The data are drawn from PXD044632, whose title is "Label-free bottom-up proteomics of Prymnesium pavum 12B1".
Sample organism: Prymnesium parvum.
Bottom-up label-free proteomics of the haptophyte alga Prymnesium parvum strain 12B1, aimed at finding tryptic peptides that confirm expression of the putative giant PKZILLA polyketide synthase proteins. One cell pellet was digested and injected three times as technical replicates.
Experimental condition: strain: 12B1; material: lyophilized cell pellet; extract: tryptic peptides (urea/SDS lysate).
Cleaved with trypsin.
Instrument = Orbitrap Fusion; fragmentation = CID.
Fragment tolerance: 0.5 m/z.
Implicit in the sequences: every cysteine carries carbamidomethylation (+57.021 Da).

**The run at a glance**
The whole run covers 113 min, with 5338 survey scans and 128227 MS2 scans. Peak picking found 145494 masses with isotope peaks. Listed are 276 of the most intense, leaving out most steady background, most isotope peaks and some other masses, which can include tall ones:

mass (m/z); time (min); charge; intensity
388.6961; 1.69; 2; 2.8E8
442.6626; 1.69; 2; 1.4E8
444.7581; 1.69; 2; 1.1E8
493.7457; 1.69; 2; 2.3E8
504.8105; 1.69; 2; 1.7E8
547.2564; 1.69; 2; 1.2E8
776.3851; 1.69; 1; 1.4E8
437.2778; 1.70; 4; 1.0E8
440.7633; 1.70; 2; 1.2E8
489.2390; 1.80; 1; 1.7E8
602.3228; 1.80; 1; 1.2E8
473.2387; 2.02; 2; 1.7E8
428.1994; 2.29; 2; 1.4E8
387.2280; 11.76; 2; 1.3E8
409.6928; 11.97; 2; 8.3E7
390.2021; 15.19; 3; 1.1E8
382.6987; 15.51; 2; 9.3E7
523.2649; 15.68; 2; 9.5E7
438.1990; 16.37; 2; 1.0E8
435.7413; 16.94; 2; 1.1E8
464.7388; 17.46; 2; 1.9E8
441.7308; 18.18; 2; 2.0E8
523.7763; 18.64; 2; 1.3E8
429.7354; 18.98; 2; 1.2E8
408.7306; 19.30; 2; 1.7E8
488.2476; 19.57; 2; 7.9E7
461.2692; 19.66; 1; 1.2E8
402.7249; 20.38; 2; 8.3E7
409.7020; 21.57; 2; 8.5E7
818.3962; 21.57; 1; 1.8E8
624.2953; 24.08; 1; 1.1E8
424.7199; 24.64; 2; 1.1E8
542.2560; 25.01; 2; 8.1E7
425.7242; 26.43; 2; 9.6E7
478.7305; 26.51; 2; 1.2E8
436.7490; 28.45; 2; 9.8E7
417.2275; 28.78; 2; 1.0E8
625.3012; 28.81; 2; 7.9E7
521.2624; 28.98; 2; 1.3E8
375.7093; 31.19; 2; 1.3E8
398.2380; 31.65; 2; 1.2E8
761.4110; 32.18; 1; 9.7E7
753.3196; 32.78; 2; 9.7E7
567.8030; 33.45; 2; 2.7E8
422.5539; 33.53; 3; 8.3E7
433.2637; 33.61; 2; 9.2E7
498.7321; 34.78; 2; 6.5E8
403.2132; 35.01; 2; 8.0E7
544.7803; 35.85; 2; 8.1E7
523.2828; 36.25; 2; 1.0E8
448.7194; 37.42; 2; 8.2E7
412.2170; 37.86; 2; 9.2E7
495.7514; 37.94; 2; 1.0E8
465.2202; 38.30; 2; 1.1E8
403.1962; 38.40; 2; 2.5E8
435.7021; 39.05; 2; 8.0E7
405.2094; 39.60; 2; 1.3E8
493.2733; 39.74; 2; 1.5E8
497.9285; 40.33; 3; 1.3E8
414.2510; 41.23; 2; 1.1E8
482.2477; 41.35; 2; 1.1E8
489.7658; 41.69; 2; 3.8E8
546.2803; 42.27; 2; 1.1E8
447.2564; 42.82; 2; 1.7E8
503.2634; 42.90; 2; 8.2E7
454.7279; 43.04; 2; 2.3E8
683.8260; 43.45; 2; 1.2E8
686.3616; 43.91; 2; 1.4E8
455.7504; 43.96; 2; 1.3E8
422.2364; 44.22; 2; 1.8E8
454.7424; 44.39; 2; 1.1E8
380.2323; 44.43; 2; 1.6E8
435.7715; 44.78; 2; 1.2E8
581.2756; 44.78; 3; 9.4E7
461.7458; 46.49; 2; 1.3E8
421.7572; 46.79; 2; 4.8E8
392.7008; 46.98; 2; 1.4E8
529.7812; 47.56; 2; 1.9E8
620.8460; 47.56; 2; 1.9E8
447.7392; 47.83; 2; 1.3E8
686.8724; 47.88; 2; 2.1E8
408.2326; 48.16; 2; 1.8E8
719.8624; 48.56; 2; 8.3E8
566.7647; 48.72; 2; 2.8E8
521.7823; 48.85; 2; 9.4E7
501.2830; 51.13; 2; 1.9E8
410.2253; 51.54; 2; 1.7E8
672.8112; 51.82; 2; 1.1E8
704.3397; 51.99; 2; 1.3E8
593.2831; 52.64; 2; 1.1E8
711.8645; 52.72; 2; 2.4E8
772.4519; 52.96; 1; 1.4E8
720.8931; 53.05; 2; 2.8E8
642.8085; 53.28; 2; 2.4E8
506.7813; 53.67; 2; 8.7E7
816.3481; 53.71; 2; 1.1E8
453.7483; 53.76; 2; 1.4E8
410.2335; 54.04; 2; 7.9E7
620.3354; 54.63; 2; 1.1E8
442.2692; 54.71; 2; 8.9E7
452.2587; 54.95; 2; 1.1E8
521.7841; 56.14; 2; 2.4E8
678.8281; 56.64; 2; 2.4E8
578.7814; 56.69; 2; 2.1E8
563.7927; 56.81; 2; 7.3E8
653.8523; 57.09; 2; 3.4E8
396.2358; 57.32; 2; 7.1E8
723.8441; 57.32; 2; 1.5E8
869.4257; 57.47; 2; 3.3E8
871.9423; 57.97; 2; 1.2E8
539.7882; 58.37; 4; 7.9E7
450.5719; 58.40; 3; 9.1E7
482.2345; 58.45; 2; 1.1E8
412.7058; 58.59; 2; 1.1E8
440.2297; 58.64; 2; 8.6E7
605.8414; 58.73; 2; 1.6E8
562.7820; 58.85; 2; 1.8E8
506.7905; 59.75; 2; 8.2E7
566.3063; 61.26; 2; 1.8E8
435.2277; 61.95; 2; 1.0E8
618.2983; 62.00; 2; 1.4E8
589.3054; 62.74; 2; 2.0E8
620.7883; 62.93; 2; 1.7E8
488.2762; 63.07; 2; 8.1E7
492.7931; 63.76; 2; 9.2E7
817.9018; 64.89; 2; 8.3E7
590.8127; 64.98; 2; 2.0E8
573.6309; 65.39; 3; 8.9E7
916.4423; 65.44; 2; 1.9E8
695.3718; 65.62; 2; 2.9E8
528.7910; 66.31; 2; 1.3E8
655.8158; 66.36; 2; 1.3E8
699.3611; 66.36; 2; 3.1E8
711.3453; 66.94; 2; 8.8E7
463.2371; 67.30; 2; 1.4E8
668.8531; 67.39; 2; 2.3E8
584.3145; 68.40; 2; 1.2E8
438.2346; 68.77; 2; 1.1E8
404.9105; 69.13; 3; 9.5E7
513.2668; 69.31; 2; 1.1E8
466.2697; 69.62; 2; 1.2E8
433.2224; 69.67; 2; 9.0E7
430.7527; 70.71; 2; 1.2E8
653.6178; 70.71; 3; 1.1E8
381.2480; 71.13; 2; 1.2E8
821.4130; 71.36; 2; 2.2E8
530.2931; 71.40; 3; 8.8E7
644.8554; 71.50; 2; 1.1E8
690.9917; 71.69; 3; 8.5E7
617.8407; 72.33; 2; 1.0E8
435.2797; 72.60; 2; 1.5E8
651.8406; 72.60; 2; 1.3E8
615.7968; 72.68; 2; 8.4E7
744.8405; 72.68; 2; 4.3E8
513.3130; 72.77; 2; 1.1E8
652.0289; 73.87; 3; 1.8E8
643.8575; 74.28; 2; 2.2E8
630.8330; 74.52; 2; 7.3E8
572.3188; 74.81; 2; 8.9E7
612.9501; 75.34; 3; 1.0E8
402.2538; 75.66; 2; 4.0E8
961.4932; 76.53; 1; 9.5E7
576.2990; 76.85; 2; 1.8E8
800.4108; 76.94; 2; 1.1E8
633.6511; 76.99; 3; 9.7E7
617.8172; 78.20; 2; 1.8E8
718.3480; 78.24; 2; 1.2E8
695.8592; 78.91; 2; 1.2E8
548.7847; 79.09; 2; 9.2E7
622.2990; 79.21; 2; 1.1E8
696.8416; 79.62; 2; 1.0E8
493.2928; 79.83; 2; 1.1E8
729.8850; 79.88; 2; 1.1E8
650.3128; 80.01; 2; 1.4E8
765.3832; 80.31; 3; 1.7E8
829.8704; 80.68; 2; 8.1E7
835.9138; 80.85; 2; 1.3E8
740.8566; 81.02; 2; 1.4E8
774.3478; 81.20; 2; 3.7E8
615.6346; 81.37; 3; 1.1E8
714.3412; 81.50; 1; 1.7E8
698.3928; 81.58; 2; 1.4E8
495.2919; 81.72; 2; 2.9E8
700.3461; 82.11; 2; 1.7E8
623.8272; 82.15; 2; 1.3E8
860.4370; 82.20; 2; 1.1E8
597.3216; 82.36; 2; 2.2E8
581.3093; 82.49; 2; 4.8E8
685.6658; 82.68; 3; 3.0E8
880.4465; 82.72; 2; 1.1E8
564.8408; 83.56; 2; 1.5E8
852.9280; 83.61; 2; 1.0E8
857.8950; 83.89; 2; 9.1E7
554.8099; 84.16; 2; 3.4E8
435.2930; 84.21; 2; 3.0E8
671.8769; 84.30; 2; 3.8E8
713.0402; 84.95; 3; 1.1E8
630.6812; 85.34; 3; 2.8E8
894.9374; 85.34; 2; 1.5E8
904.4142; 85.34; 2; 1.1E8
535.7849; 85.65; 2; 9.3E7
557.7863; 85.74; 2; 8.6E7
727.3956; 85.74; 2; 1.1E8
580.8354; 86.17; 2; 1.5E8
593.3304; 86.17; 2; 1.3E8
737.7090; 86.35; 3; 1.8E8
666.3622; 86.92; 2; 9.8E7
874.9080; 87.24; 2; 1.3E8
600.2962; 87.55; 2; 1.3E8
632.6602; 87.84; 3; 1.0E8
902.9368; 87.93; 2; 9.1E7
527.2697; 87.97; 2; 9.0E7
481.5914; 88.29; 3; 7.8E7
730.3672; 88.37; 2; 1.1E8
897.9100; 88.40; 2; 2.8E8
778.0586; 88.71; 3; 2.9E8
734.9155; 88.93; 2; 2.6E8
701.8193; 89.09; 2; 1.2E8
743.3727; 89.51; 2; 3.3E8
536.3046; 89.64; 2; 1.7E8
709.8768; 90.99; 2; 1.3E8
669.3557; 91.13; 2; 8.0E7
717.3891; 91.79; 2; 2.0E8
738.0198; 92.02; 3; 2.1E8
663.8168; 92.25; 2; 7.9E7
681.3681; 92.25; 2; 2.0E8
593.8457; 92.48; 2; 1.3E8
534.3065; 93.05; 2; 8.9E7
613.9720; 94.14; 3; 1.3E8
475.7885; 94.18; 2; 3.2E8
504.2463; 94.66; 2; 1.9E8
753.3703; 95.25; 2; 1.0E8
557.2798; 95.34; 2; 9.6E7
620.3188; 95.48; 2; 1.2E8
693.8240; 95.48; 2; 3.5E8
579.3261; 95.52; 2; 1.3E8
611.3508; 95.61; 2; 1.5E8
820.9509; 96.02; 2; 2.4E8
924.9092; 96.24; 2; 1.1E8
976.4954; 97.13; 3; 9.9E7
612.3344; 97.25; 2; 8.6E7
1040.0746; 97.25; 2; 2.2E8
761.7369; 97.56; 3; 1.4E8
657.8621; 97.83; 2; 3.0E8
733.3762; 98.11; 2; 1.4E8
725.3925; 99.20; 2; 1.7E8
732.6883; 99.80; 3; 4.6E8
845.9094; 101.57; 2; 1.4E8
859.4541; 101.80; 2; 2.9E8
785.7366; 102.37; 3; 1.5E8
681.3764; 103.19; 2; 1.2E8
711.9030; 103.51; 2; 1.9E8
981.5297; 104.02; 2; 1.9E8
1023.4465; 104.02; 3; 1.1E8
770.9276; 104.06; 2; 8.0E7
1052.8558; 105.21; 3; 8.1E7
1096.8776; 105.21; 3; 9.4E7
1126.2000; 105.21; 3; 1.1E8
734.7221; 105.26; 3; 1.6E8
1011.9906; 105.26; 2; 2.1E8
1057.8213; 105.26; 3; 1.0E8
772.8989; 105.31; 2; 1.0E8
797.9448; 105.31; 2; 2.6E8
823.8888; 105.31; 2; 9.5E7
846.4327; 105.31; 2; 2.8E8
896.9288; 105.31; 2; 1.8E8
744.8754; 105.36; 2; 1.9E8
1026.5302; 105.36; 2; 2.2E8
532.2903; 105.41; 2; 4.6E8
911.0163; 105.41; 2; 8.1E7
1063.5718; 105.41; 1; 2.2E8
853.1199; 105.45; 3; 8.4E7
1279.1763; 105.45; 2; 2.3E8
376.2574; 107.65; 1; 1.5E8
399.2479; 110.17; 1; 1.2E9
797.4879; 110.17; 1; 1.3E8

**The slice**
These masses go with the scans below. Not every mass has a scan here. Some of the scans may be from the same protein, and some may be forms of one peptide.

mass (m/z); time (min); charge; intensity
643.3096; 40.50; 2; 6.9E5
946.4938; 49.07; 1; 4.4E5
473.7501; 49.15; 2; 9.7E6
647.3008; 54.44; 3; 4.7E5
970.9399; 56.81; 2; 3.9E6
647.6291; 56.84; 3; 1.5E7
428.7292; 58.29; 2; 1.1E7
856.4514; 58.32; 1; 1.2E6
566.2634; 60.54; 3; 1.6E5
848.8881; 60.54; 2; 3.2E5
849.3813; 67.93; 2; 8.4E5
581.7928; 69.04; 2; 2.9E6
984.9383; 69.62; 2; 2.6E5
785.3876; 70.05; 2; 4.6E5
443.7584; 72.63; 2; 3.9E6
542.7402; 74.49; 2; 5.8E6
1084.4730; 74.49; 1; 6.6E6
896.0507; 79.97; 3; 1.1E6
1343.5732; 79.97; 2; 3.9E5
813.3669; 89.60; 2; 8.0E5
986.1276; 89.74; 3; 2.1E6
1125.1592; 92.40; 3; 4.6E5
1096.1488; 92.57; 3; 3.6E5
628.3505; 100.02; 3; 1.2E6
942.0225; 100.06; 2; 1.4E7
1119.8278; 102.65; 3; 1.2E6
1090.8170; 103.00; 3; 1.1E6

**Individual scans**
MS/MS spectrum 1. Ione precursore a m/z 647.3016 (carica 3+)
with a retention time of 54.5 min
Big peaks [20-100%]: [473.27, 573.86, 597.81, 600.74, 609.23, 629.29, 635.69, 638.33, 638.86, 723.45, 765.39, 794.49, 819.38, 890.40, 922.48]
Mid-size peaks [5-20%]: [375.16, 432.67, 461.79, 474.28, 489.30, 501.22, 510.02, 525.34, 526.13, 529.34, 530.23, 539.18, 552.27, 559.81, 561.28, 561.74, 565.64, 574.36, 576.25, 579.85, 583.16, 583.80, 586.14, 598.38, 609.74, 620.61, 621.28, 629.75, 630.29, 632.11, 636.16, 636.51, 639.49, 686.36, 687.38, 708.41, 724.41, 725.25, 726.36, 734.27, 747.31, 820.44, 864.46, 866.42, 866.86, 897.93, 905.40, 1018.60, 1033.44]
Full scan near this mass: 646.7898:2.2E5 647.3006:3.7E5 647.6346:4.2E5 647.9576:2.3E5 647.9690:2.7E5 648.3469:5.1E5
Peak labels:
461.79: y9^2
473.27: y5
474.28: y5 isotope
489.30: b4
510.02: b9^2
561.28: y11^2
573.86: b10^2
609.23: b11^2 or y17^3
621.28: a5
723.45: y7
724.41: y7 isotope
734.27: b13^2
794.49: y8
819.38: b7
820.44: b7 isotope
890.40: b8
922.48: y9
Candidates, best first:
1) DKNMCGLAQQASYPTGAK (highly likely, 90%)
From: a variant or close relative of Uncharacterized protein (AB1Y20_019565, A0AB34JW85)

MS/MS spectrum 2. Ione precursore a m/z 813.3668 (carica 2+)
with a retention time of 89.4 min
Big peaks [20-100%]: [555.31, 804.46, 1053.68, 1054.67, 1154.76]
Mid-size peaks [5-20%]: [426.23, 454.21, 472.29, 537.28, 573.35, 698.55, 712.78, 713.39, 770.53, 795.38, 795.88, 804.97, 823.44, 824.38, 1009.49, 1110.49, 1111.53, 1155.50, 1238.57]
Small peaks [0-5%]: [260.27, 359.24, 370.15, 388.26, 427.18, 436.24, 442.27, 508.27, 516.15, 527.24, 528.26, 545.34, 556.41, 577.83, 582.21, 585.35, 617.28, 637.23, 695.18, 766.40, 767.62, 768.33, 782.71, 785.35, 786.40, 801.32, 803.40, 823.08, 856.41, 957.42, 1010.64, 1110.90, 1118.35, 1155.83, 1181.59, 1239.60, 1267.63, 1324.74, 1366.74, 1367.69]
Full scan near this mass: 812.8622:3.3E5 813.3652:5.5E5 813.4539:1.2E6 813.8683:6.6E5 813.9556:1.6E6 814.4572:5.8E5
Peak labels:
370.15: b3-H2O
388.26: b3
508.27: y4
516.15: b5
617.28: b6
637.23: y5
766.40: y6
785.35: b7-H2O
786.40: b7-NH3
803.40: b7
804.46: parent-H2O^2
823.44: y7
824.38: y7 isotope
1009.49: y8
1010.64: y8 isotope
1110.49: y9
1118.35: b10
1181.59: y10
1238.57: y11
1239.60: y11 isotope
Candidates, best first:
1) NSWGATWGEEGYIR (almost certain, 99%)
From: Uncharacterized protein (AB1Y20_019565, A0AB34JW85)

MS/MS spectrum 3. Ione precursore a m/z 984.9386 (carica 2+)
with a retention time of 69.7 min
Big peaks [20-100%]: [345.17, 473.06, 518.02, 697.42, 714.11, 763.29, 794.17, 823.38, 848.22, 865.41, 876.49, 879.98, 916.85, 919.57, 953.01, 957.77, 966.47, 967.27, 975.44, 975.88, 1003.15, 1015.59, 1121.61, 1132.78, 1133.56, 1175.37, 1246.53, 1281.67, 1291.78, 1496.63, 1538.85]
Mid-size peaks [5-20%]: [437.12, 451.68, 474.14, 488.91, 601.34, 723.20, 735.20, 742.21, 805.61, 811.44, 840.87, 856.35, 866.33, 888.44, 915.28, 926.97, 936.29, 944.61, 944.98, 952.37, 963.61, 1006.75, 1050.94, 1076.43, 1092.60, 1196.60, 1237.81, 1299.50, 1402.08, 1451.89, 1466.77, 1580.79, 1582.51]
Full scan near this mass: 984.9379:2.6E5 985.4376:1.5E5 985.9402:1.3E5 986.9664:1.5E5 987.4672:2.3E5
Peak labels:
473.06: y5
474.14: y5 isotope
518.02: b4
723.20: y7
735.20: b6
794.17: y8
848.22: b7
876.49: b16^2
919.57: b8
975.88: parent-H2O^2
1121.61: y11
1175.37: b10
1246.53: b11
1291.78: y13
1451.89: y14
1496.63: b13
1582.51: y15
Candidates, best first:
1) (+27.99)-DKDMCGLAQQASYPTGAK (more likely than not, 80%)
From: Uncharacterized protein (AB1Y20_019565, A0AB34JW85), if the peptide is right

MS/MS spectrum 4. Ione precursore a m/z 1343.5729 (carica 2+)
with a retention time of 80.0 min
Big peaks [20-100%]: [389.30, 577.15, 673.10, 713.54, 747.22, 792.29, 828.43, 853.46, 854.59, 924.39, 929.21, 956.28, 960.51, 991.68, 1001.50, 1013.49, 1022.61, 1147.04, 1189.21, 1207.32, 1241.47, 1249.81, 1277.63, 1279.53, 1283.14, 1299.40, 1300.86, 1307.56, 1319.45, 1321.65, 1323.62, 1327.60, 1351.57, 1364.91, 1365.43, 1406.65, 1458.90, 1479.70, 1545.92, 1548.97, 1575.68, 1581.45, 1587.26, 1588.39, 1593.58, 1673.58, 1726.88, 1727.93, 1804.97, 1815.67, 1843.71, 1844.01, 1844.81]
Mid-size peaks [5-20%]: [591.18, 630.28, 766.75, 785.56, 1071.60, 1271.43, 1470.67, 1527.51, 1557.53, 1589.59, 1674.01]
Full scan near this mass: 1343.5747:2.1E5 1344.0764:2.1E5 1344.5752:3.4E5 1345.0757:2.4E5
Peak labels:
673.10: y5
747.22: a8
956.28: y8
960.51: b10
1013.49: y9
1207.32: b12
1351.57: y12
1479.70: y13
1527.51: b15-H2O
1545.92: b15
1673.58: b16
1726.88: y15
1727.93: y15 isotope
1843.71: b18
Candidates, best first:
1) AADAQCGTNASCKPIQGLGICTYDD (highly likely, 90%)
From: Uncharacterized protein (AB1Y20_019565, A0AB34JW85)

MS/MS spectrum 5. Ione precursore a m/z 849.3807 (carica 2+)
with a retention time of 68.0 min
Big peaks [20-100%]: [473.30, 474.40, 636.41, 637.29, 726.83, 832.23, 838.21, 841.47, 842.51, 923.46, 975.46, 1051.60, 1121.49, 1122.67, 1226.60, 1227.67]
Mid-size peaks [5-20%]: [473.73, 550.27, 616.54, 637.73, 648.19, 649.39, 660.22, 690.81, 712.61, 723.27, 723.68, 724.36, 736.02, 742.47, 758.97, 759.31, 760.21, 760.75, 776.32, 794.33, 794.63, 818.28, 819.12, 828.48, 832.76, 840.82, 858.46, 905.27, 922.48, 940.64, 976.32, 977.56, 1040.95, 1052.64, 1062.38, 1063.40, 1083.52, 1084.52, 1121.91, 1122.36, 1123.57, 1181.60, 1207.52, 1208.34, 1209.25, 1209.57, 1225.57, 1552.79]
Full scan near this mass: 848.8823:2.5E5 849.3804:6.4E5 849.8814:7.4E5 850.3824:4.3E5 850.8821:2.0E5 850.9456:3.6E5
Peak labels:
473.30: y5
636.41: y6
648.19: b6
723.27: y7
759.31: b7-NH3
776.32: b7
794.33: y8
922.48: y9
975.46: b9
976.32: b9 isotope
1062.38: b10
1121.49: y11
1207.52: b11-H2O
1225.57: b11
Candidates, best first:
1) DMCGLAQQASYPTGAK (almost certain, 99%)
From: Uncharacterized protein (AB1Y20_019565, A0AB34JW85)

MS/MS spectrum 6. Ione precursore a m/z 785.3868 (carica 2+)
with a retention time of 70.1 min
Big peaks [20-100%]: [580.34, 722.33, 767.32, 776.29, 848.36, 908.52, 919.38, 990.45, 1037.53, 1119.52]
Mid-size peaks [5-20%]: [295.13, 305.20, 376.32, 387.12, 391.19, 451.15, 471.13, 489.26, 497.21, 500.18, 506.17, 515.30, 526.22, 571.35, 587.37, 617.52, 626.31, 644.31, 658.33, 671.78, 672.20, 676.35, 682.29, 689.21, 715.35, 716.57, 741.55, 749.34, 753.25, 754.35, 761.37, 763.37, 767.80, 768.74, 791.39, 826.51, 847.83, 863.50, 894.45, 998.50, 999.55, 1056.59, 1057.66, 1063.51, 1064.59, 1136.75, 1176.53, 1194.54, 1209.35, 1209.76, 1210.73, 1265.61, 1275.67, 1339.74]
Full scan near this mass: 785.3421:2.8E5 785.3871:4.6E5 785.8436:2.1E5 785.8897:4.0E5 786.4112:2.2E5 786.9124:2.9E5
Peak labels:
305.20: y3
376.32: y4
489.26: y5
515.30: b6-H2O
644.31: b7-H2O
763.37: y7-NH3
776.29: parent-H2O^2
908.52: y9
1037.53: y10
1063.51: b11-H2O
1119.52: y11-NH3
1136.75: y11
1176.53: b12-H2O
1194.54: b12
1265.61: b13
Candidates, best first:
1) STTGSVEGAYQIATGK (almost certain, 99%)
From: Uncharacterized protein (AB1Y20_019565, A0AB34JW85)

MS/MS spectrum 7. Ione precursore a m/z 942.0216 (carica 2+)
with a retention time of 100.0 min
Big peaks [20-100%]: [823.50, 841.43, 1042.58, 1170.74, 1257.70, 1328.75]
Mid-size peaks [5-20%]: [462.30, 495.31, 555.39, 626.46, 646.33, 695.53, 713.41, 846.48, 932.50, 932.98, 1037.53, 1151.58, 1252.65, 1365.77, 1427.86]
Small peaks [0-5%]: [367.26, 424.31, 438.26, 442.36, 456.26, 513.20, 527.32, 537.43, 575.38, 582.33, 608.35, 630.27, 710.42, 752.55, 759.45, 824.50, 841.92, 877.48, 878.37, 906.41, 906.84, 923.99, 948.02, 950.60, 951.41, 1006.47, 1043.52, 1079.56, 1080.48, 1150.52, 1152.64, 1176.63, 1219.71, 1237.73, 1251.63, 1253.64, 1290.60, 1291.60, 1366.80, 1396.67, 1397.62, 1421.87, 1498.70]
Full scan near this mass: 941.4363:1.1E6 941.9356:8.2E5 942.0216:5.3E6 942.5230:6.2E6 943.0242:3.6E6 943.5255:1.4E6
Peak labels:
367.26: b4-H2O
438.26: b5-H2O
456.26: b5
462.30: y4
527.32: a6
537.43: b6-H2O
555.39: b6
575.38: y5
608.35: b7-H2O
626.46: b7
646.33: y6
695.53: b8-H2O
713.41: b8
759.45: y7
823.50: b9-H2O
841.43: b9
846.48: y8
1037.53: b11
1042.58: y10
1043.52: y10 isotope
1170.74: y11
1219.71: b13-H2O
1237.73: b13
1257.70: y12
1328.75: y13
1421.87: b15
1427.86: y14
Candidates, best first:
1) ALLSAVASQPVSIAIEADK (almost certain, 99%)
From: Uncharacterized protein (AB1Y20_019565, A0AB34JW85)

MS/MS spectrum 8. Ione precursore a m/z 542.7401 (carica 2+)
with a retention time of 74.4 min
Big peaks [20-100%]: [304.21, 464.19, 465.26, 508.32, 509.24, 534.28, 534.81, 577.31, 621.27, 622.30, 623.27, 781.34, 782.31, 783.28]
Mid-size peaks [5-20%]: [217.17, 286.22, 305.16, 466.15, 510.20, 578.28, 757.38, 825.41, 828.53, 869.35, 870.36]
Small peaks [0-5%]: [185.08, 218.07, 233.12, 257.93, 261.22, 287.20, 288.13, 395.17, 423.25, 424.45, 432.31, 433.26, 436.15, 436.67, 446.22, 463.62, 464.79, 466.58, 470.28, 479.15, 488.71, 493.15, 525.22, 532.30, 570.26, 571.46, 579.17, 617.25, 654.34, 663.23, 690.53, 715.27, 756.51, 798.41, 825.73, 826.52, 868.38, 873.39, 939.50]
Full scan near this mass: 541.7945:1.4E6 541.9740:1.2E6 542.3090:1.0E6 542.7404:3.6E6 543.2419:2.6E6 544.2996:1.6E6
Peak labels:
217.17: y2
286.22: y3-H2O
304.21: y3
395.17: b3
446.22: y4-H2O
464.19: y4
508.32: b4
577.31: y5
621.27: b5
781.34: b6
868.38: b7
Candidates, best first:
1) YCALICSPT (almost certain, 99%)
From: Uncharacterized protein (AB1Y20_019565, A0AB34JW85)

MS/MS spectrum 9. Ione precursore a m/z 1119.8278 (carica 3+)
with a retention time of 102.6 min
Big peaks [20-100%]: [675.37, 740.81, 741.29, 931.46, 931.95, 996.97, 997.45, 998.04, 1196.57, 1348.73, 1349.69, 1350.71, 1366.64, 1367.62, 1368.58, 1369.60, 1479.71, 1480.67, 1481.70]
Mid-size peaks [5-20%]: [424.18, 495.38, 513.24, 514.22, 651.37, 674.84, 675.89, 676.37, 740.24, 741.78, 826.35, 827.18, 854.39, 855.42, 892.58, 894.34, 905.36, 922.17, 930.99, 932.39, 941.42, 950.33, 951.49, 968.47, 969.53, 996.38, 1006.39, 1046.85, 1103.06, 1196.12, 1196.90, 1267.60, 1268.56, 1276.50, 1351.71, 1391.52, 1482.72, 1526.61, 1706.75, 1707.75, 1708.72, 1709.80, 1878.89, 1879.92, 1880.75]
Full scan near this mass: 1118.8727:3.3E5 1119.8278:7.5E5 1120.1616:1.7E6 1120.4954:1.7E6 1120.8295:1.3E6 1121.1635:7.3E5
Peak labels:
651.37: y7
674.84: y13^2
826.35: y16^2
892.58: y9
930.99: b18-H2O^2
950.33: b8-H2O
968.47: b8
996.38: y20^2 or b19-H2O^2
1267.60: b11
1348.73: y13
1349.69: b12-NH3
1350.71: b12-NH3 isotope
1366.64: b12
1479.71: y14
1481.70: b28-H2O^2
1706.75: b16
1878.89: b18
Candidates, best first:
1) CTGLFQTCPSDVPSGVTAMPQCALQDASSGSK (highly likely, 90%)
From: Uncharacterized protein (AB1Y20_019565, A0AB34JW85)

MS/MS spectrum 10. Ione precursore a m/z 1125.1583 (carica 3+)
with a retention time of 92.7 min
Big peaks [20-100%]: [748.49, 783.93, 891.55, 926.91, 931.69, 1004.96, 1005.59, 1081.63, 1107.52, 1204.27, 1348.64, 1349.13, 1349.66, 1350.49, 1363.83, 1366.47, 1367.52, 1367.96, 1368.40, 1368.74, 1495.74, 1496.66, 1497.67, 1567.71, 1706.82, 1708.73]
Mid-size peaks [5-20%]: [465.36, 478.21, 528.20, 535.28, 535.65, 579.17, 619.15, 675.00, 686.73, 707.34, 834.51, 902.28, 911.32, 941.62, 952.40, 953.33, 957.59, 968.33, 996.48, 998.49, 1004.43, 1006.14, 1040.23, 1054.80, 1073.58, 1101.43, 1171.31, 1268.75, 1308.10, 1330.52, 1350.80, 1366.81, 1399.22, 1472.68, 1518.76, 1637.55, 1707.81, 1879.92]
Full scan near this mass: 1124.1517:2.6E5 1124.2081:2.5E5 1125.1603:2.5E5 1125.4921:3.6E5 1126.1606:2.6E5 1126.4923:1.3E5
Compared with scan 9, the neutral mass is about 15.99 Da heavier. Shared peaks include scan 9's b8, b12, b16, y13 and y13^2. Shifted by that mass, divided by the ion's charge: scan 9's y14 to 1495.74, y16^2 to 834.51.
Peak labels:
465.36: y5
579.17: b5
675.00: y13^2
707.34: b6
748.49: y14^2
783.93: y15^2
834.51: y16^2
968.33: b8
1004.43: y20^2 or b19-H2O^2
1348.64: y13
1349.66: b12-NH3
1350.49: b12-NH3 isotope
1366.47: b12
1495.74: y14
1496.66: y14 isotope
1706.82: b16
1707.81: b16 isotope
Candidates, best first:
1) CTGLFQTCPSDVPSGVTAM(+15.99)PQCALQDASSGSK (highly likely, 90%)
From: Uncharacterized protein (AB1Y20_019565, A0AB34JW85)

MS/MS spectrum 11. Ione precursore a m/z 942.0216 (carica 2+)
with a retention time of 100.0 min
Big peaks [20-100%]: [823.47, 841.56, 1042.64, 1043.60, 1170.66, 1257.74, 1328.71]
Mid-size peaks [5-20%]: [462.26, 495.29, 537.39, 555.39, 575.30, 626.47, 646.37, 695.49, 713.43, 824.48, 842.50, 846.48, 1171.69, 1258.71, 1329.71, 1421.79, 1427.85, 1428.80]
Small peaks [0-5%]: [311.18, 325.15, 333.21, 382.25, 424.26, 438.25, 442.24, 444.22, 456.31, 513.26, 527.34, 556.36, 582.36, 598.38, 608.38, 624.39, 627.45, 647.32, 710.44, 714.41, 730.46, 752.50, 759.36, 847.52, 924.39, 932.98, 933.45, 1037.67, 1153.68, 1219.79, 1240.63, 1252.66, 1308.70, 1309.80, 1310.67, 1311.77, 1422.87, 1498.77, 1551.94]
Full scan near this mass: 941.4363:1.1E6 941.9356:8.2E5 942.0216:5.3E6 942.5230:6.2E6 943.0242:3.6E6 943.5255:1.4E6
Same precursor as scan 7 and at about the same time. The peaks in common include scan 7's y6, y7, y8, y10, y11, y12, y13 and y14.
Peak labels:
333.21: y3
438.25: b5-H2O
444.22: y4-H2O
456.31: b5
462.26: y4
527.34: a6
537.39: b6-H2O
555.39: b6
556.36: b6 isotope
575.30: y5
598.38: a7
608.38: b7-H2O
626.47: b7
627.45: b7 isotope
646.37: y6
647.32: y6 isotope
695.49: b8-H2O
713.43: b8
759.36: y7
823.47: b9-H2O
841.56: b9
842.50: b9 isotope
846.48: y8
847.52: y8 isotope
1037.67: b11
1042.64: y10
1043.60: y10 isotope
1153.68: y11-NH3
1170.66: y11
1171.69: y11 isotope
1219.79: b13-H2O
1240.63: y12-NH3
1257.74: y12
1258.71: y12 isotope
1308.70: b14
1309.80: b14 isotope
1310.67: y13-H2O
1328.71: y13
1329.71: y13 isotope
1421.79: b15
1422.87: b15 isotope
1427.85: y14
1428.80: y14 isotope
1498.77: y15
Candidates, best first:
1) ALLSAVASQPVSIAIEADK (almost certain, 99%)
From: Uncharacterized protein (AB1Y20_019565, A0AB34JW85)

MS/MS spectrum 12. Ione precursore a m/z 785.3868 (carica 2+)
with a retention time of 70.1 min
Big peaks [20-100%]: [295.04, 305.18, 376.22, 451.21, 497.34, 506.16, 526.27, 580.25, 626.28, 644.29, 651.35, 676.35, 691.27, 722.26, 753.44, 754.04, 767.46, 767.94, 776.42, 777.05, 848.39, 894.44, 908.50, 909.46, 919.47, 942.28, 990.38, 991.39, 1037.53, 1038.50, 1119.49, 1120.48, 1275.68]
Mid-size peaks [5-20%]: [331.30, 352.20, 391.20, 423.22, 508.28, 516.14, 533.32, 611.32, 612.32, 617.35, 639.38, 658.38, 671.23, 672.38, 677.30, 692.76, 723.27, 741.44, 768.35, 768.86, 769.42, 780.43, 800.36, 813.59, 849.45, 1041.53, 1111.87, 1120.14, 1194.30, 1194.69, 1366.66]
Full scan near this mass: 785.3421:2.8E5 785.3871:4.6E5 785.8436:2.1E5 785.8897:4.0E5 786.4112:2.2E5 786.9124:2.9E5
Same precursor as scan 6 and at about the same time. Recurring here: scan 6's b12, y3, y4, y9 and y10.
Peak labels:
305.18: y3
376.22: y4
533.32: b6
617.35: y6
644.29: b7-H2O
691.27: y14^2
776.42: parent-H2O^2
780.43: y7
908.50: y9
909.46: y9 isotope
1037.53: y10
1038.50: y10 isotope
1194.69: b12
1366.66: b14
Candidates, best first:
1) STTGSVEGAYQIATGK (almost certain, 99%)
From: Uncharacterized protein (AB1Y20_019565, A0AB34JW85)

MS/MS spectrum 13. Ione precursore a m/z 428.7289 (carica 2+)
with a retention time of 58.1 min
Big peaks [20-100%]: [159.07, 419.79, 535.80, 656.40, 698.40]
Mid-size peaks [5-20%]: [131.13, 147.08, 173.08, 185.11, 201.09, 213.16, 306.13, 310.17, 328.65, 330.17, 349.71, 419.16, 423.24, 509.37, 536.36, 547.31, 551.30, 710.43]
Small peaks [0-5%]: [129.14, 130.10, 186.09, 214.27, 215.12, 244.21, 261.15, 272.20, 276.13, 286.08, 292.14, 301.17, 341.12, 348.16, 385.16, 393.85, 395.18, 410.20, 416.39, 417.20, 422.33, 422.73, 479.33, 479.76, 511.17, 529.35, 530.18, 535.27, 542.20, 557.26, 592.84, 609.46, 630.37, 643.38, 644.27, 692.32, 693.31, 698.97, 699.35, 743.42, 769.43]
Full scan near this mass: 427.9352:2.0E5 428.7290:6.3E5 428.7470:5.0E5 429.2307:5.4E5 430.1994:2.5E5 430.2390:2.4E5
Peak labels:
130.10: y1-NH3
131.13: a2
147.08: y1
159.07: b2
276.13: y4^2
306.13: b3
310.17: y2
349.71: y5^2
419.79: parent-H2O^2
423.24: y3
529.35: b5-H2O
547.31: b5
551.30: y4
698.40: y5
710.43: b6
769.43: y6
Candidates, best first:
1) SAFQLYK (almost certain, 99%)
From: Uncharacterized protein (AB1Y20_019565, A0AB34JW85)

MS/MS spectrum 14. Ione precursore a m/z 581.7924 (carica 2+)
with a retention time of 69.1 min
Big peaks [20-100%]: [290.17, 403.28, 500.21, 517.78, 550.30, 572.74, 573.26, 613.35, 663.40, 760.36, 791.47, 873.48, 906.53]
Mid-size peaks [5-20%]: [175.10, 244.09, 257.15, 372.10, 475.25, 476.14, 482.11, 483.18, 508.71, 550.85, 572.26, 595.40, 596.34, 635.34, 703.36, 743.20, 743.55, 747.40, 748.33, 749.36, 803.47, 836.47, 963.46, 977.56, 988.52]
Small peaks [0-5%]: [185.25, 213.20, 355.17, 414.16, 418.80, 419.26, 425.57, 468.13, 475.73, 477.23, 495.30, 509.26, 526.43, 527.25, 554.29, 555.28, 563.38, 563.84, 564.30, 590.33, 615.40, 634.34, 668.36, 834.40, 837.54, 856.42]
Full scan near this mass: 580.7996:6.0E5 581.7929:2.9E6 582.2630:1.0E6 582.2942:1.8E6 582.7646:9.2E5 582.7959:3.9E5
Peak labels:
175.10: y1
257.15: b3
290.17: y2
355.17: b4-NH3
372.10: b4
403.28: y3
483.18: b5-NH3
500.21: b5
508.71: y8-H2O^2
517.78: y8^2
550.30: y4
572.74: parent-H2O^2
595.40: b6-H2O
596.34: b6-NH3
613.35: b6
663.40: y5
760.36: b7
791.47: y6
856.42: b8-NH3
873.48: b8
906.53: y7
988.52: b9
Candidates, best first:
1) GAQDQLFLDR (almost certain, 99%)
From: Phospholipid scramblase (AB1Y20_012035, A0AB34IMB8)

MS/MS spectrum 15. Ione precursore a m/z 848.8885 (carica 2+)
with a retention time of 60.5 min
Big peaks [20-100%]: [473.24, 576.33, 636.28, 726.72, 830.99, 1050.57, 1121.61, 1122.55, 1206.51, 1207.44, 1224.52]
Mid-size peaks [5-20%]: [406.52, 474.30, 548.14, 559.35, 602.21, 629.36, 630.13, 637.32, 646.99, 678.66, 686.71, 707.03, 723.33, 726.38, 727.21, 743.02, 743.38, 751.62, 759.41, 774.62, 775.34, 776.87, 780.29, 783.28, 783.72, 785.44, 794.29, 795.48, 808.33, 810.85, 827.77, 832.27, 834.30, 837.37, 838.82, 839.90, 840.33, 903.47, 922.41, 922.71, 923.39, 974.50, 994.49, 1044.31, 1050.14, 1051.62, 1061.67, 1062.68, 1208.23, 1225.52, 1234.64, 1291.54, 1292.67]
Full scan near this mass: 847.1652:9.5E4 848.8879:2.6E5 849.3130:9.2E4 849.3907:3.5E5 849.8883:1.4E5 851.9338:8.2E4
Relative to scan 1, the neutral mass is about 243.12 Da lighter. Recurring here: scan 1's y5, y7, y8 and y9. Shifted by that mass: that scan's b7 to 576.33 (b5 here).
Peak labels:
473.24: y5
474.30: y5 isotope
548.14: a5
559.35: b5-NH3
576.33: b5
629.36: b6-H2O
630.13: b6-NH3
636.28: y6
637.32: y6 isotope
723.33: y7
726.38: y14^2
775.34: b7
794.29: y8
839.90: parent-H2O^2
903.47: b8
922.41: y9
974.50: b9
1044.31: b10-NH3
1050.57: y10
1051.62: y10 isotope
1121.61: y11
1122.55: y11 isotope
1206.51: b11-H2O
1207.44: b11-NH3
1224.52: b11
1225.52: b11 isotope
1234.64: y12
1291.54: y13
1292.67: y13 isotope
Candidates, best first:
1) NMCGLAQQASYPTGAK (almost certain, 99%)
From: a variant or close relative of Uncharacterized protein (AB1Y20_019565, A0AB34JW85)

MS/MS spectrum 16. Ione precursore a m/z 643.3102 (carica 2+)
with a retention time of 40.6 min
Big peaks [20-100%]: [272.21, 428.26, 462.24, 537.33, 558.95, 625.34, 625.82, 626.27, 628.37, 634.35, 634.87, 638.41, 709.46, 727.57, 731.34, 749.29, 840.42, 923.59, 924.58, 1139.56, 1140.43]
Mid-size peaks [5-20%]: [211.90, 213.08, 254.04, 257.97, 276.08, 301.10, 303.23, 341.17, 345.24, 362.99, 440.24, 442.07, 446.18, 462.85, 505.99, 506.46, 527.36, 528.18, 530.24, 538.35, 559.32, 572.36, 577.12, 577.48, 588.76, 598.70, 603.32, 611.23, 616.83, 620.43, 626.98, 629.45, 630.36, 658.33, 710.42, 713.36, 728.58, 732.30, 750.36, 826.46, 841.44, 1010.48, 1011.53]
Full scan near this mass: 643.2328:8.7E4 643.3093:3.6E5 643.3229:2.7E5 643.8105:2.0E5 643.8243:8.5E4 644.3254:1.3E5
Peak labels:
276.08: b2
341.17: y3
345.24: b3-H2O
428.26: y4
442.07: b4-H2O
462.24: y9^2
505.99: y10^2
527.36: y5
528.18: y5 isotope
559.32: b5
628.37: y6
629.45: y6 isotope
634.35: parent-H2O^2
658.33: b6
727.57: y7
728.58: y7 isotope
826.46: y8
840.42: b8-H2O
841.44: b8-H2O isotope
923.59: y9
924.58: y9 isotope
1010.48: y10
1011.53: y10 isotope
1139.56: b11
1140.43: b11 isotope
Candidates, best first:
1) (+27.99)-SCSPVVTVSGHK (highly likely, 85%)
From: Uncharacterized protein (AB1Y20_019565, A0AB34JW85)

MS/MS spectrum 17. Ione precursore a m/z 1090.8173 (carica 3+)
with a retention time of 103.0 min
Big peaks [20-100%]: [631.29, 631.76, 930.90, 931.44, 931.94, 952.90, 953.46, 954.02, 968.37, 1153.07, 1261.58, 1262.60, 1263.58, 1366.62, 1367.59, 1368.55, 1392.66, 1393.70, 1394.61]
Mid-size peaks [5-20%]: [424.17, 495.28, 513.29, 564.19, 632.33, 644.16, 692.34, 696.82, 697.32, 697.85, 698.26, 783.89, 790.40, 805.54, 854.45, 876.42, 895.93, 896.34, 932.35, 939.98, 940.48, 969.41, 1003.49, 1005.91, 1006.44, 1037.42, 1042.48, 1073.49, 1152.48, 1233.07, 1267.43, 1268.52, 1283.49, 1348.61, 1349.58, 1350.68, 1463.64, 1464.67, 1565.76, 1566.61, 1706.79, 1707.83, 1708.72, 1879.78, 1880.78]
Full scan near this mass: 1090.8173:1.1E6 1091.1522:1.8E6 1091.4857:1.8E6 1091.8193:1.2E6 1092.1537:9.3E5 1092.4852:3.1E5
Peak labels:
564.19: y6
631.29: y12^2
692.34: y7
696.82: y13^2
790.40: b7-H2O
805.54: y8
876.42: y9
930.90: b18-H2O^2
939.98: b18^2
952.90: y19^2
968.37: b8
969.41: b8 isotope
1005.91: b19^2
1037.42: a9
1152.48: b10
1261.58: y12
1267.43: b11
1268.52: b11 isotope
1348.61: b12-H2O
1349.58: b12-NH3
1350.68: b12-NH3 isotope
1366.62: b12
1392.66: y13
1706.79: b16
Candidates, best first:
1) CTGLFQTCPSDVPSGVTAMPQCALQDASGSK (highly likely, 90%)
From: a variant or close relative of Uncharacterized protein (AB1Y20_019565, A0AB34JW85)

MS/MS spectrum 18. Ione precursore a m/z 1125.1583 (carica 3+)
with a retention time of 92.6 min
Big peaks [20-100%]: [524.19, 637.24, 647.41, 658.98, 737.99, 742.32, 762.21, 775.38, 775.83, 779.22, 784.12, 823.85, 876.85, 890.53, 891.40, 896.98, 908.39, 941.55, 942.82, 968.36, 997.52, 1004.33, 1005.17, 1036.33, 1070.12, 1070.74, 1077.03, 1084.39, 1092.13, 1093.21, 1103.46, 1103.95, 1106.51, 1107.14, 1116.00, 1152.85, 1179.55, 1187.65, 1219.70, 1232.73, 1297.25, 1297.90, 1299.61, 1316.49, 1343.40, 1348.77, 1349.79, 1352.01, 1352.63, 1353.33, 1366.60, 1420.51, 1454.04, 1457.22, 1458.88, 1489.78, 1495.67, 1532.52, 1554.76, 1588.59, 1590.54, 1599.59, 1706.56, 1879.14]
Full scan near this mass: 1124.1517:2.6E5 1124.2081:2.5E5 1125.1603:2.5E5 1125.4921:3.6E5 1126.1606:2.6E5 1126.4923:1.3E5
Same precursor as scan 10 and at about the same time. Shared peaks include scan 10's b8, b12, y13 and y14.
Peak labels:
779.22: y8
968.36: b8
1348.77: y13
1349.79: y13 isotope
1366.60: b12
1495.67: y14
Candidates, best first:
1) CTGLFQTCPSDVPSGVTAM(+15.99)PQCALQDASSGSK (highly likely, 90%)
From: Uncharacterized protein (AB1Y20_019565, A0AB34JW85)

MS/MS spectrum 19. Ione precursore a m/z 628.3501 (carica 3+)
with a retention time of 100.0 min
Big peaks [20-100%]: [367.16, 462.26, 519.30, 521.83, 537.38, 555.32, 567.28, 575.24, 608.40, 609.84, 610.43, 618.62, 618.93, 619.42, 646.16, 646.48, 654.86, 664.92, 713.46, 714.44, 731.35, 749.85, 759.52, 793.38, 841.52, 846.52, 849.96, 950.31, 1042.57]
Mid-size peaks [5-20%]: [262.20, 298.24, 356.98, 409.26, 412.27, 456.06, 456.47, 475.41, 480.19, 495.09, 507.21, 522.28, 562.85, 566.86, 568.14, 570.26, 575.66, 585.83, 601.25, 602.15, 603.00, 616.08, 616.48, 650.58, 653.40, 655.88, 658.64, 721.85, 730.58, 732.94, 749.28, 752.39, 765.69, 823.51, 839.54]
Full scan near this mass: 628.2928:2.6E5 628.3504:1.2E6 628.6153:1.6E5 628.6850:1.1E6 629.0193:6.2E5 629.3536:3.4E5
The same neutral mass as scan 7, in a different charge state and at about the same time. Shared peaks include that scan's b8, b9, y4, y5, y6, y7, y8 and y10.
Peak labels:
262.20: y2
298.24: b3
456.47: b5
462.26: y4
519.30: b11^2
521.83: y10^2
537.38: b6-H2O
555.32: b6
562.85: b12^2
575.24: y5
585.83: y11^2
608.40: b7-H2O
610.43: b13-H2O^2
619.42: b13^2
646.48: y6
654.86: b14^2
664.92: y13^2
713.46: b8
714.44: y14^2
749.85: y15^2
759.52: y7
793.38: y16^2
841.52: b9
846.52: y8
849.96: y17^2
1042.57: y10
Candidates, best first:
1) ALLSAVASQPVSIAIEADK (almost certain, 99%)
From: Uncharacterized protein (AB1Y20_019565, A0AB34JW85)

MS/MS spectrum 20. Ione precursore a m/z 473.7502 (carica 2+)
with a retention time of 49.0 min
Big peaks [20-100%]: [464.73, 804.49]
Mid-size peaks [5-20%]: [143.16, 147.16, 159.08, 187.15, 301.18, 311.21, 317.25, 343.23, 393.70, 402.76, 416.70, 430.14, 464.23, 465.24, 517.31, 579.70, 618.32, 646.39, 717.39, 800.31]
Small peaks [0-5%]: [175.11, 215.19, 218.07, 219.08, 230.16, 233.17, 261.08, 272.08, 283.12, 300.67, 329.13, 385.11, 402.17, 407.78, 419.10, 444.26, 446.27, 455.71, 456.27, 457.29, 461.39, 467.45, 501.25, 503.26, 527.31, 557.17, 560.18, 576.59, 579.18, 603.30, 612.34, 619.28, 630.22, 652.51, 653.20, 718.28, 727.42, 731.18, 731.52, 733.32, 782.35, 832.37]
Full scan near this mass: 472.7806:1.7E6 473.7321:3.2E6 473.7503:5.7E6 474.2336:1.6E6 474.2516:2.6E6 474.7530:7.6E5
Peak labels:
143.16: b2
147.16: y1
159.08: immonium W
218.07: y2
230.16: b3
311.21: b4-H2O
317.25: y3
329.13: b4
402.76: y7^2
444.26: b5
464.73: parent-H2O^2
612.34: b6-H2O
618.32: y5
619.28: y5 isotope
630.22: b6
717.39: y6
718.28: y6 isotope
782.35: b8-H2O
800.31: b8
804.49: y7
Candidates, best first:
1) AASVDWVAK (almost certain, 99%)
From: Uncharacterized protein (AB1Y20_019565, A0AB34JW85)

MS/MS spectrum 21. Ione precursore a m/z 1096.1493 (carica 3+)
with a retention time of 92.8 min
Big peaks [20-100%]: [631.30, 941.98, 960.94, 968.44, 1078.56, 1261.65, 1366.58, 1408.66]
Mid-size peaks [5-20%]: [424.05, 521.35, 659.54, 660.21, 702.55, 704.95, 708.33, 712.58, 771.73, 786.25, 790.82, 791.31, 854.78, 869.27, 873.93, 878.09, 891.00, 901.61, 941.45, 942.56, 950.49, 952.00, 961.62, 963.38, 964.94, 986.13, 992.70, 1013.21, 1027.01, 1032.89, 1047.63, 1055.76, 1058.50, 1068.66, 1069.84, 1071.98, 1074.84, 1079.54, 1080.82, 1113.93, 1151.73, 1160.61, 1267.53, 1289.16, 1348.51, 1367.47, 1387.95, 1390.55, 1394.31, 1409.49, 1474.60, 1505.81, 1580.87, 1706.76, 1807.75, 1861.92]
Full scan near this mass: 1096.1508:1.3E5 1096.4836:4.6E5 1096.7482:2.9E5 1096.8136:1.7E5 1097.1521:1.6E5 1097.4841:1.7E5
Against scan 17, the neutral mass is about 16.00 Da heavier. Shared peaks include scan 17's b8, b11, b12, b16, y12 and y12^2. Moved by the same mass, divided by the ion's charge: that scan's y13 to 1408.66, y13^2 to 704.95, y19^2 to 960.94.
Peak labels:
631.30: y12^2
704.95: y13^2
790.82: y15^2
869.27: y17^2
950.49: b8-H2O
952.00: y19-H2O^2
960.94: y19^2
968.44: b8
1047.63: b9-H2O
1261.65: y12
1267.53: b11
1289.16: b24-H2O^2
1348.51: b12-H2O
1366.58: b12
1367.47: b12 isotope
1390.55: y13-H2O
1408.66: y13
1409.49: y13 isotope
1580.87: y15
1706.76: b16
1807.75: b17
Candidates, best first:
1) CTGLFQTCPSDVPSGVTAM(+15.99)PQCALQDASGSK (highly likely, 90%)
From: a variant or close relative of Uncharacterized protein (AB1Y20_019565, A0AB34JW85)

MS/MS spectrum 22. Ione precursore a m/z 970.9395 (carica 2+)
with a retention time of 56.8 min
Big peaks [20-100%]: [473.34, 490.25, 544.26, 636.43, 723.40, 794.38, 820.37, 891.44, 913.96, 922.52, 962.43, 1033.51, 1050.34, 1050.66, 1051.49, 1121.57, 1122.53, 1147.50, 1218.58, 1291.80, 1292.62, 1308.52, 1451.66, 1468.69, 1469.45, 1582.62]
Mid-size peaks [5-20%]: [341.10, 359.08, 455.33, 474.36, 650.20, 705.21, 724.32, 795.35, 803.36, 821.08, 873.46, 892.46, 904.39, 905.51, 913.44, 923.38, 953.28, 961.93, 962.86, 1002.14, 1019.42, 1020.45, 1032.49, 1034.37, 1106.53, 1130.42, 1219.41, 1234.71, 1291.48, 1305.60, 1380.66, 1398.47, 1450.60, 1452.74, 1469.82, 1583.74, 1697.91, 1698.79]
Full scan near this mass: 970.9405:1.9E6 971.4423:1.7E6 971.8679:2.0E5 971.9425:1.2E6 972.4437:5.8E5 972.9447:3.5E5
Against scan 5, the neutral mass is about 243.12 Da heavier. Recurring here: scan 5's y5, y6, y7, y8, y9 and y11. Moved by the same mass: that scan's b6 to 891.44 (b8 here), b7 to 1019.42 (b9 here), b9 to 1218.58 (b11 here), b10 to 1305.60 (b12 here), b11 to 1468.69 (b13 here).
Peak labels:
341.10: b3-H2O
359.08: b3
455.33: y5-H2O
473.34: y5
474.36: y5 isotope
490.25: b4
636.43: y6
650.20: b5
705.21: y7-H2O
723.40: y7
724.32: y7 isotope
794.38: y8
795.35: y8 isotope
803.36: b7-NH3
820.37: b7
873.46: b8-H2O
891.44: b8
892.46: b8 isotope
905.51: y9-NH3
913.44: y17^2
922.52: y9
923.38: y9 isotope
962.43: parent-H2O^2
1019.42: b9
1020.45: b9 isotope
1033.51: y10-NH3
1034.37: y10-NH3 isotope
1050.66: y10
1121.57: y11
1122.53: y11 isotope
1130.42: b10-NH3
1147.50: b10
1218.58: b11
1219.41: b11 isotope
1234.71: y12
1291.80: y13
1305.60: b12
1450.60: b13-H2O
1451.66: y14
1452.74: y14 isotope
1468.69: b13
1697.91: y16
1698.79: y16 isotope
Candidates, best first:
1) DKDMCGLAQQASYPTGAK (almost certain, 99%)
From: Uncharacterized protein (AB1Y20_019565, A0AB34JW85)

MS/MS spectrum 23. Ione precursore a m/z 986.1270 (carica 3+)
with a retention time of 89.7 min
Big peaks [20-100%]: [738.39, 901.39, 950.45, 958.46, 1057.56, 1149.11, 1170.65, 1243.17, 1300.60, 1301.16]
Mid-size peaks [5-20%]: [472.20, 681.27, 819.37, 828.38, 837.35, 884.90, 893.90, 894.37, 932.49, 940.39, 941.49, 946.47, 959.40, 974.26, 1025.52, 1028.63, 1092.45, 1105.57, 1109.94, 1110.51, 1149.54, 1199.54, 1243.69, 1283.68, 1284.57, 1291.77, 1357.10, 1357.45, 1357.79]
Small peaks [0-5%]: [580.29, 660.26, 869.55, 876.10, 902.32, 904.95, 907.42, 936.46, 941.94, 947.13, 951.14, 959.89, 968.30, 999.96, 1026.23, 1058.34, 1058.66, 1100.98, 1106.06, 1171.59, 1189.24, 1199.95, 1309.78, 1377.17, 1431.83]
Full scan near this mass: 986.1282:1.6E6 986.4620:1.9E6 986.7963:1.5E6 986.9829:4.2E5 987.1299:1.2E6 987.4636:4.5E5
Peak labels:
472.20: b5
580.29: y6
660.26: b7
681.27: y7
738.39: y8
828.38: b17-H2O^2
837.35: b17^2
884.90: b18-H2O^2
893.90: b18^2 or y18-H2O^2
901.39: y9
902.32: y9 isotope
907.42: b9
936.46: a10
940.39: y10-H2O
941.49: b19-H2O^2 or y10-NH3
946.47: y19^2 or b10-H2O
950.45: b19^2
958.46: y10
959.40: y10 isotope
999.96: b20^2
1025.52: y21^2
1028.63: b21^2
1057.56: y11
1105.57: y22^2
1109.94: b22^2
1149.11: y23^2
1170.65: y12
1171.59: y12 isotope
1189.24: b24^2
1199.54: y24^2
1243.17: y25^2
1283.68: y13
1284.57: y13 isotope
1291.77: y26-H2O^2
1300.60: y26^2
1357.10: y27^2
1377.17: b28^2
Candidates, best first:
1) SGVLDSTSCGTSLDHGVLIVGYGTDSSSGK (almost certain, 99%)
From: Uncharacterized protein (AB1Y20_019565, A0AB34JW85)

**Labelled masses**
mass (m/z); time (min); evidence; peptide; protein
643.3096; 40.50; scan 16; (+27.99)-SCSPVVTVSGHK; Uncharacterized protein (A0AB34JW85)
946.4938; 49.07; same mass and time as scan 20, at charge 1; AASVDWVAK; Uncharacterized protein (A0AB34JW85)
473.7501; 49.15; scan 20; AASVDWVAK; Uncharacterized protein (A0AB34JW85)
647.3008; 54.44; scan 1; DKNMCGLAQQASYPTGAK; a variant or close relative of Uncharacterized protein (A0AB34JW85)
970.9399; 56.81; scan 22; DKDMCGLAQQASYPTGAK; Uncharacterized protein (A0AB34JW85)
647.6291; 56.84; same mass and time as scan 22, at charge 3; DKDMCGLAQQASYPTGAK; Uncharacterized protein (A0AB34JW85)
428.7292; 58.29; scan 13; SAFQLYK; Uncharacterized protein (A0AB34JW85)
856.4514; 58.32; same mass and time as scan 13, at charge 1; SAFQLYK; Uncharacterized protein (A0AB34JW85)
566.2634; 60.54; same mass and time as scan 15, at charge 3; NMCGLAQQASYPTGAK; a variant or close relative of Uncharacterized protein (A0AB34JW85)
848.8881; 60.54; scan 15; NMCGLAQQASYPTGAK; a variant or close relative of Uncharacterized protein (A0AB34JW85)
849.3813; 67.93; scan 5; DMCGLAQQASYPTGAK; Uncharacterized protein (A0AB34JW85)
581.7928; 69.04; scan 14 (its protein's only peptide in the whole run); GAQDQLFLDR; Phospholipid scramblase (A0AB34IMB8) (rests on one peptide)
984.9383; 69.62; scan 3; (+27.99)-DKDMCGLAQQASYPTGAK (uncertain); Uncharacterized protein (A0AB34JW85), if the peptide is right
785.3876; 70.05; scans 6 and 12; STTGSVEGAYQIATGK; Uncharacterized protein (A0AB34JW85)
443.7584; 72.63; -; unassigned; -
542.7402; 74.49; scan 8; YCALICSPT; Uncharacterized protein (A0AB34JW85)
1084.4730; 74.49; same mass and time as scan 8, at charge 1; YCALICSPT; Uncharacterized protein (A0AB34JW85)
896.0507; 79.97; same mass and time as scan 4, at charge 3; AADAQCGTNASCKPIQGLGICTYDD; Uncharacterized protein (A0AB34JW85)
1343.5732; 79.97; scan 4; AADAQCGTNASCKPIQGLGICTYDD; Uncharacterized protein (A0AB34JW85)
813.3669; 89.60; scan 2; NSWGATWGEEGYIR; Uncharacterized protein (A0AB34JW85)
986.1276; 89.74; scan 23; SGVLDSTSCGTSLDHGVLIVGYGTDSSSGK; Uncharacterized protein (A0AB34JW85)
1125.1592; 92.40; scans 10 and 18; CTGLFQTCPSDVPSGVTAM(+15.99)PQCALQDASSGSK; Uncharacterized protein (A0AB34JW85)
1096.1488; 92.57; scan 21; CTGLFQTCPSDVPSGVTAM(+15.99)PQCALQDASGSK; a variant or close relative of Uncharacterized protein (A0AB34JW85)
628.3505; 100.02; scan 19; ALLSAVASQPVSIAIEADK; Uncharacterized protein (A0AB34JW85)
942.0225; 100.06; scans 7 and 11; ALLSAVASQPVSIAIEADK; Uncharacterized protein (A0AB34JW85)
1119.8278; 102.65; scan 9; CTGLFQTCPSDVPSGVTAMPQCALQDASSGSK; Uncharacterized protein (A0AB34JW85)
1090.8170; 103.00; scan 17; CTGLFQTCPSDVPSGVTAMPQCALQDASGSK; a variant or close relative of Uncharacterized protein (A0AB34JW85)

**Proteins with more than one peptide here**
- Scans 1, 2, 4, 5, 6, 7, 8, 9, 10, 11, 12, 13, 15, 16, 17, 18, 19, 20, 21, 22 and 23: 15 peptides of Uncharacterized protein (AB1Y20_019565, A0AB34JW85) or of its close relatives. Scan 3 may belong here too.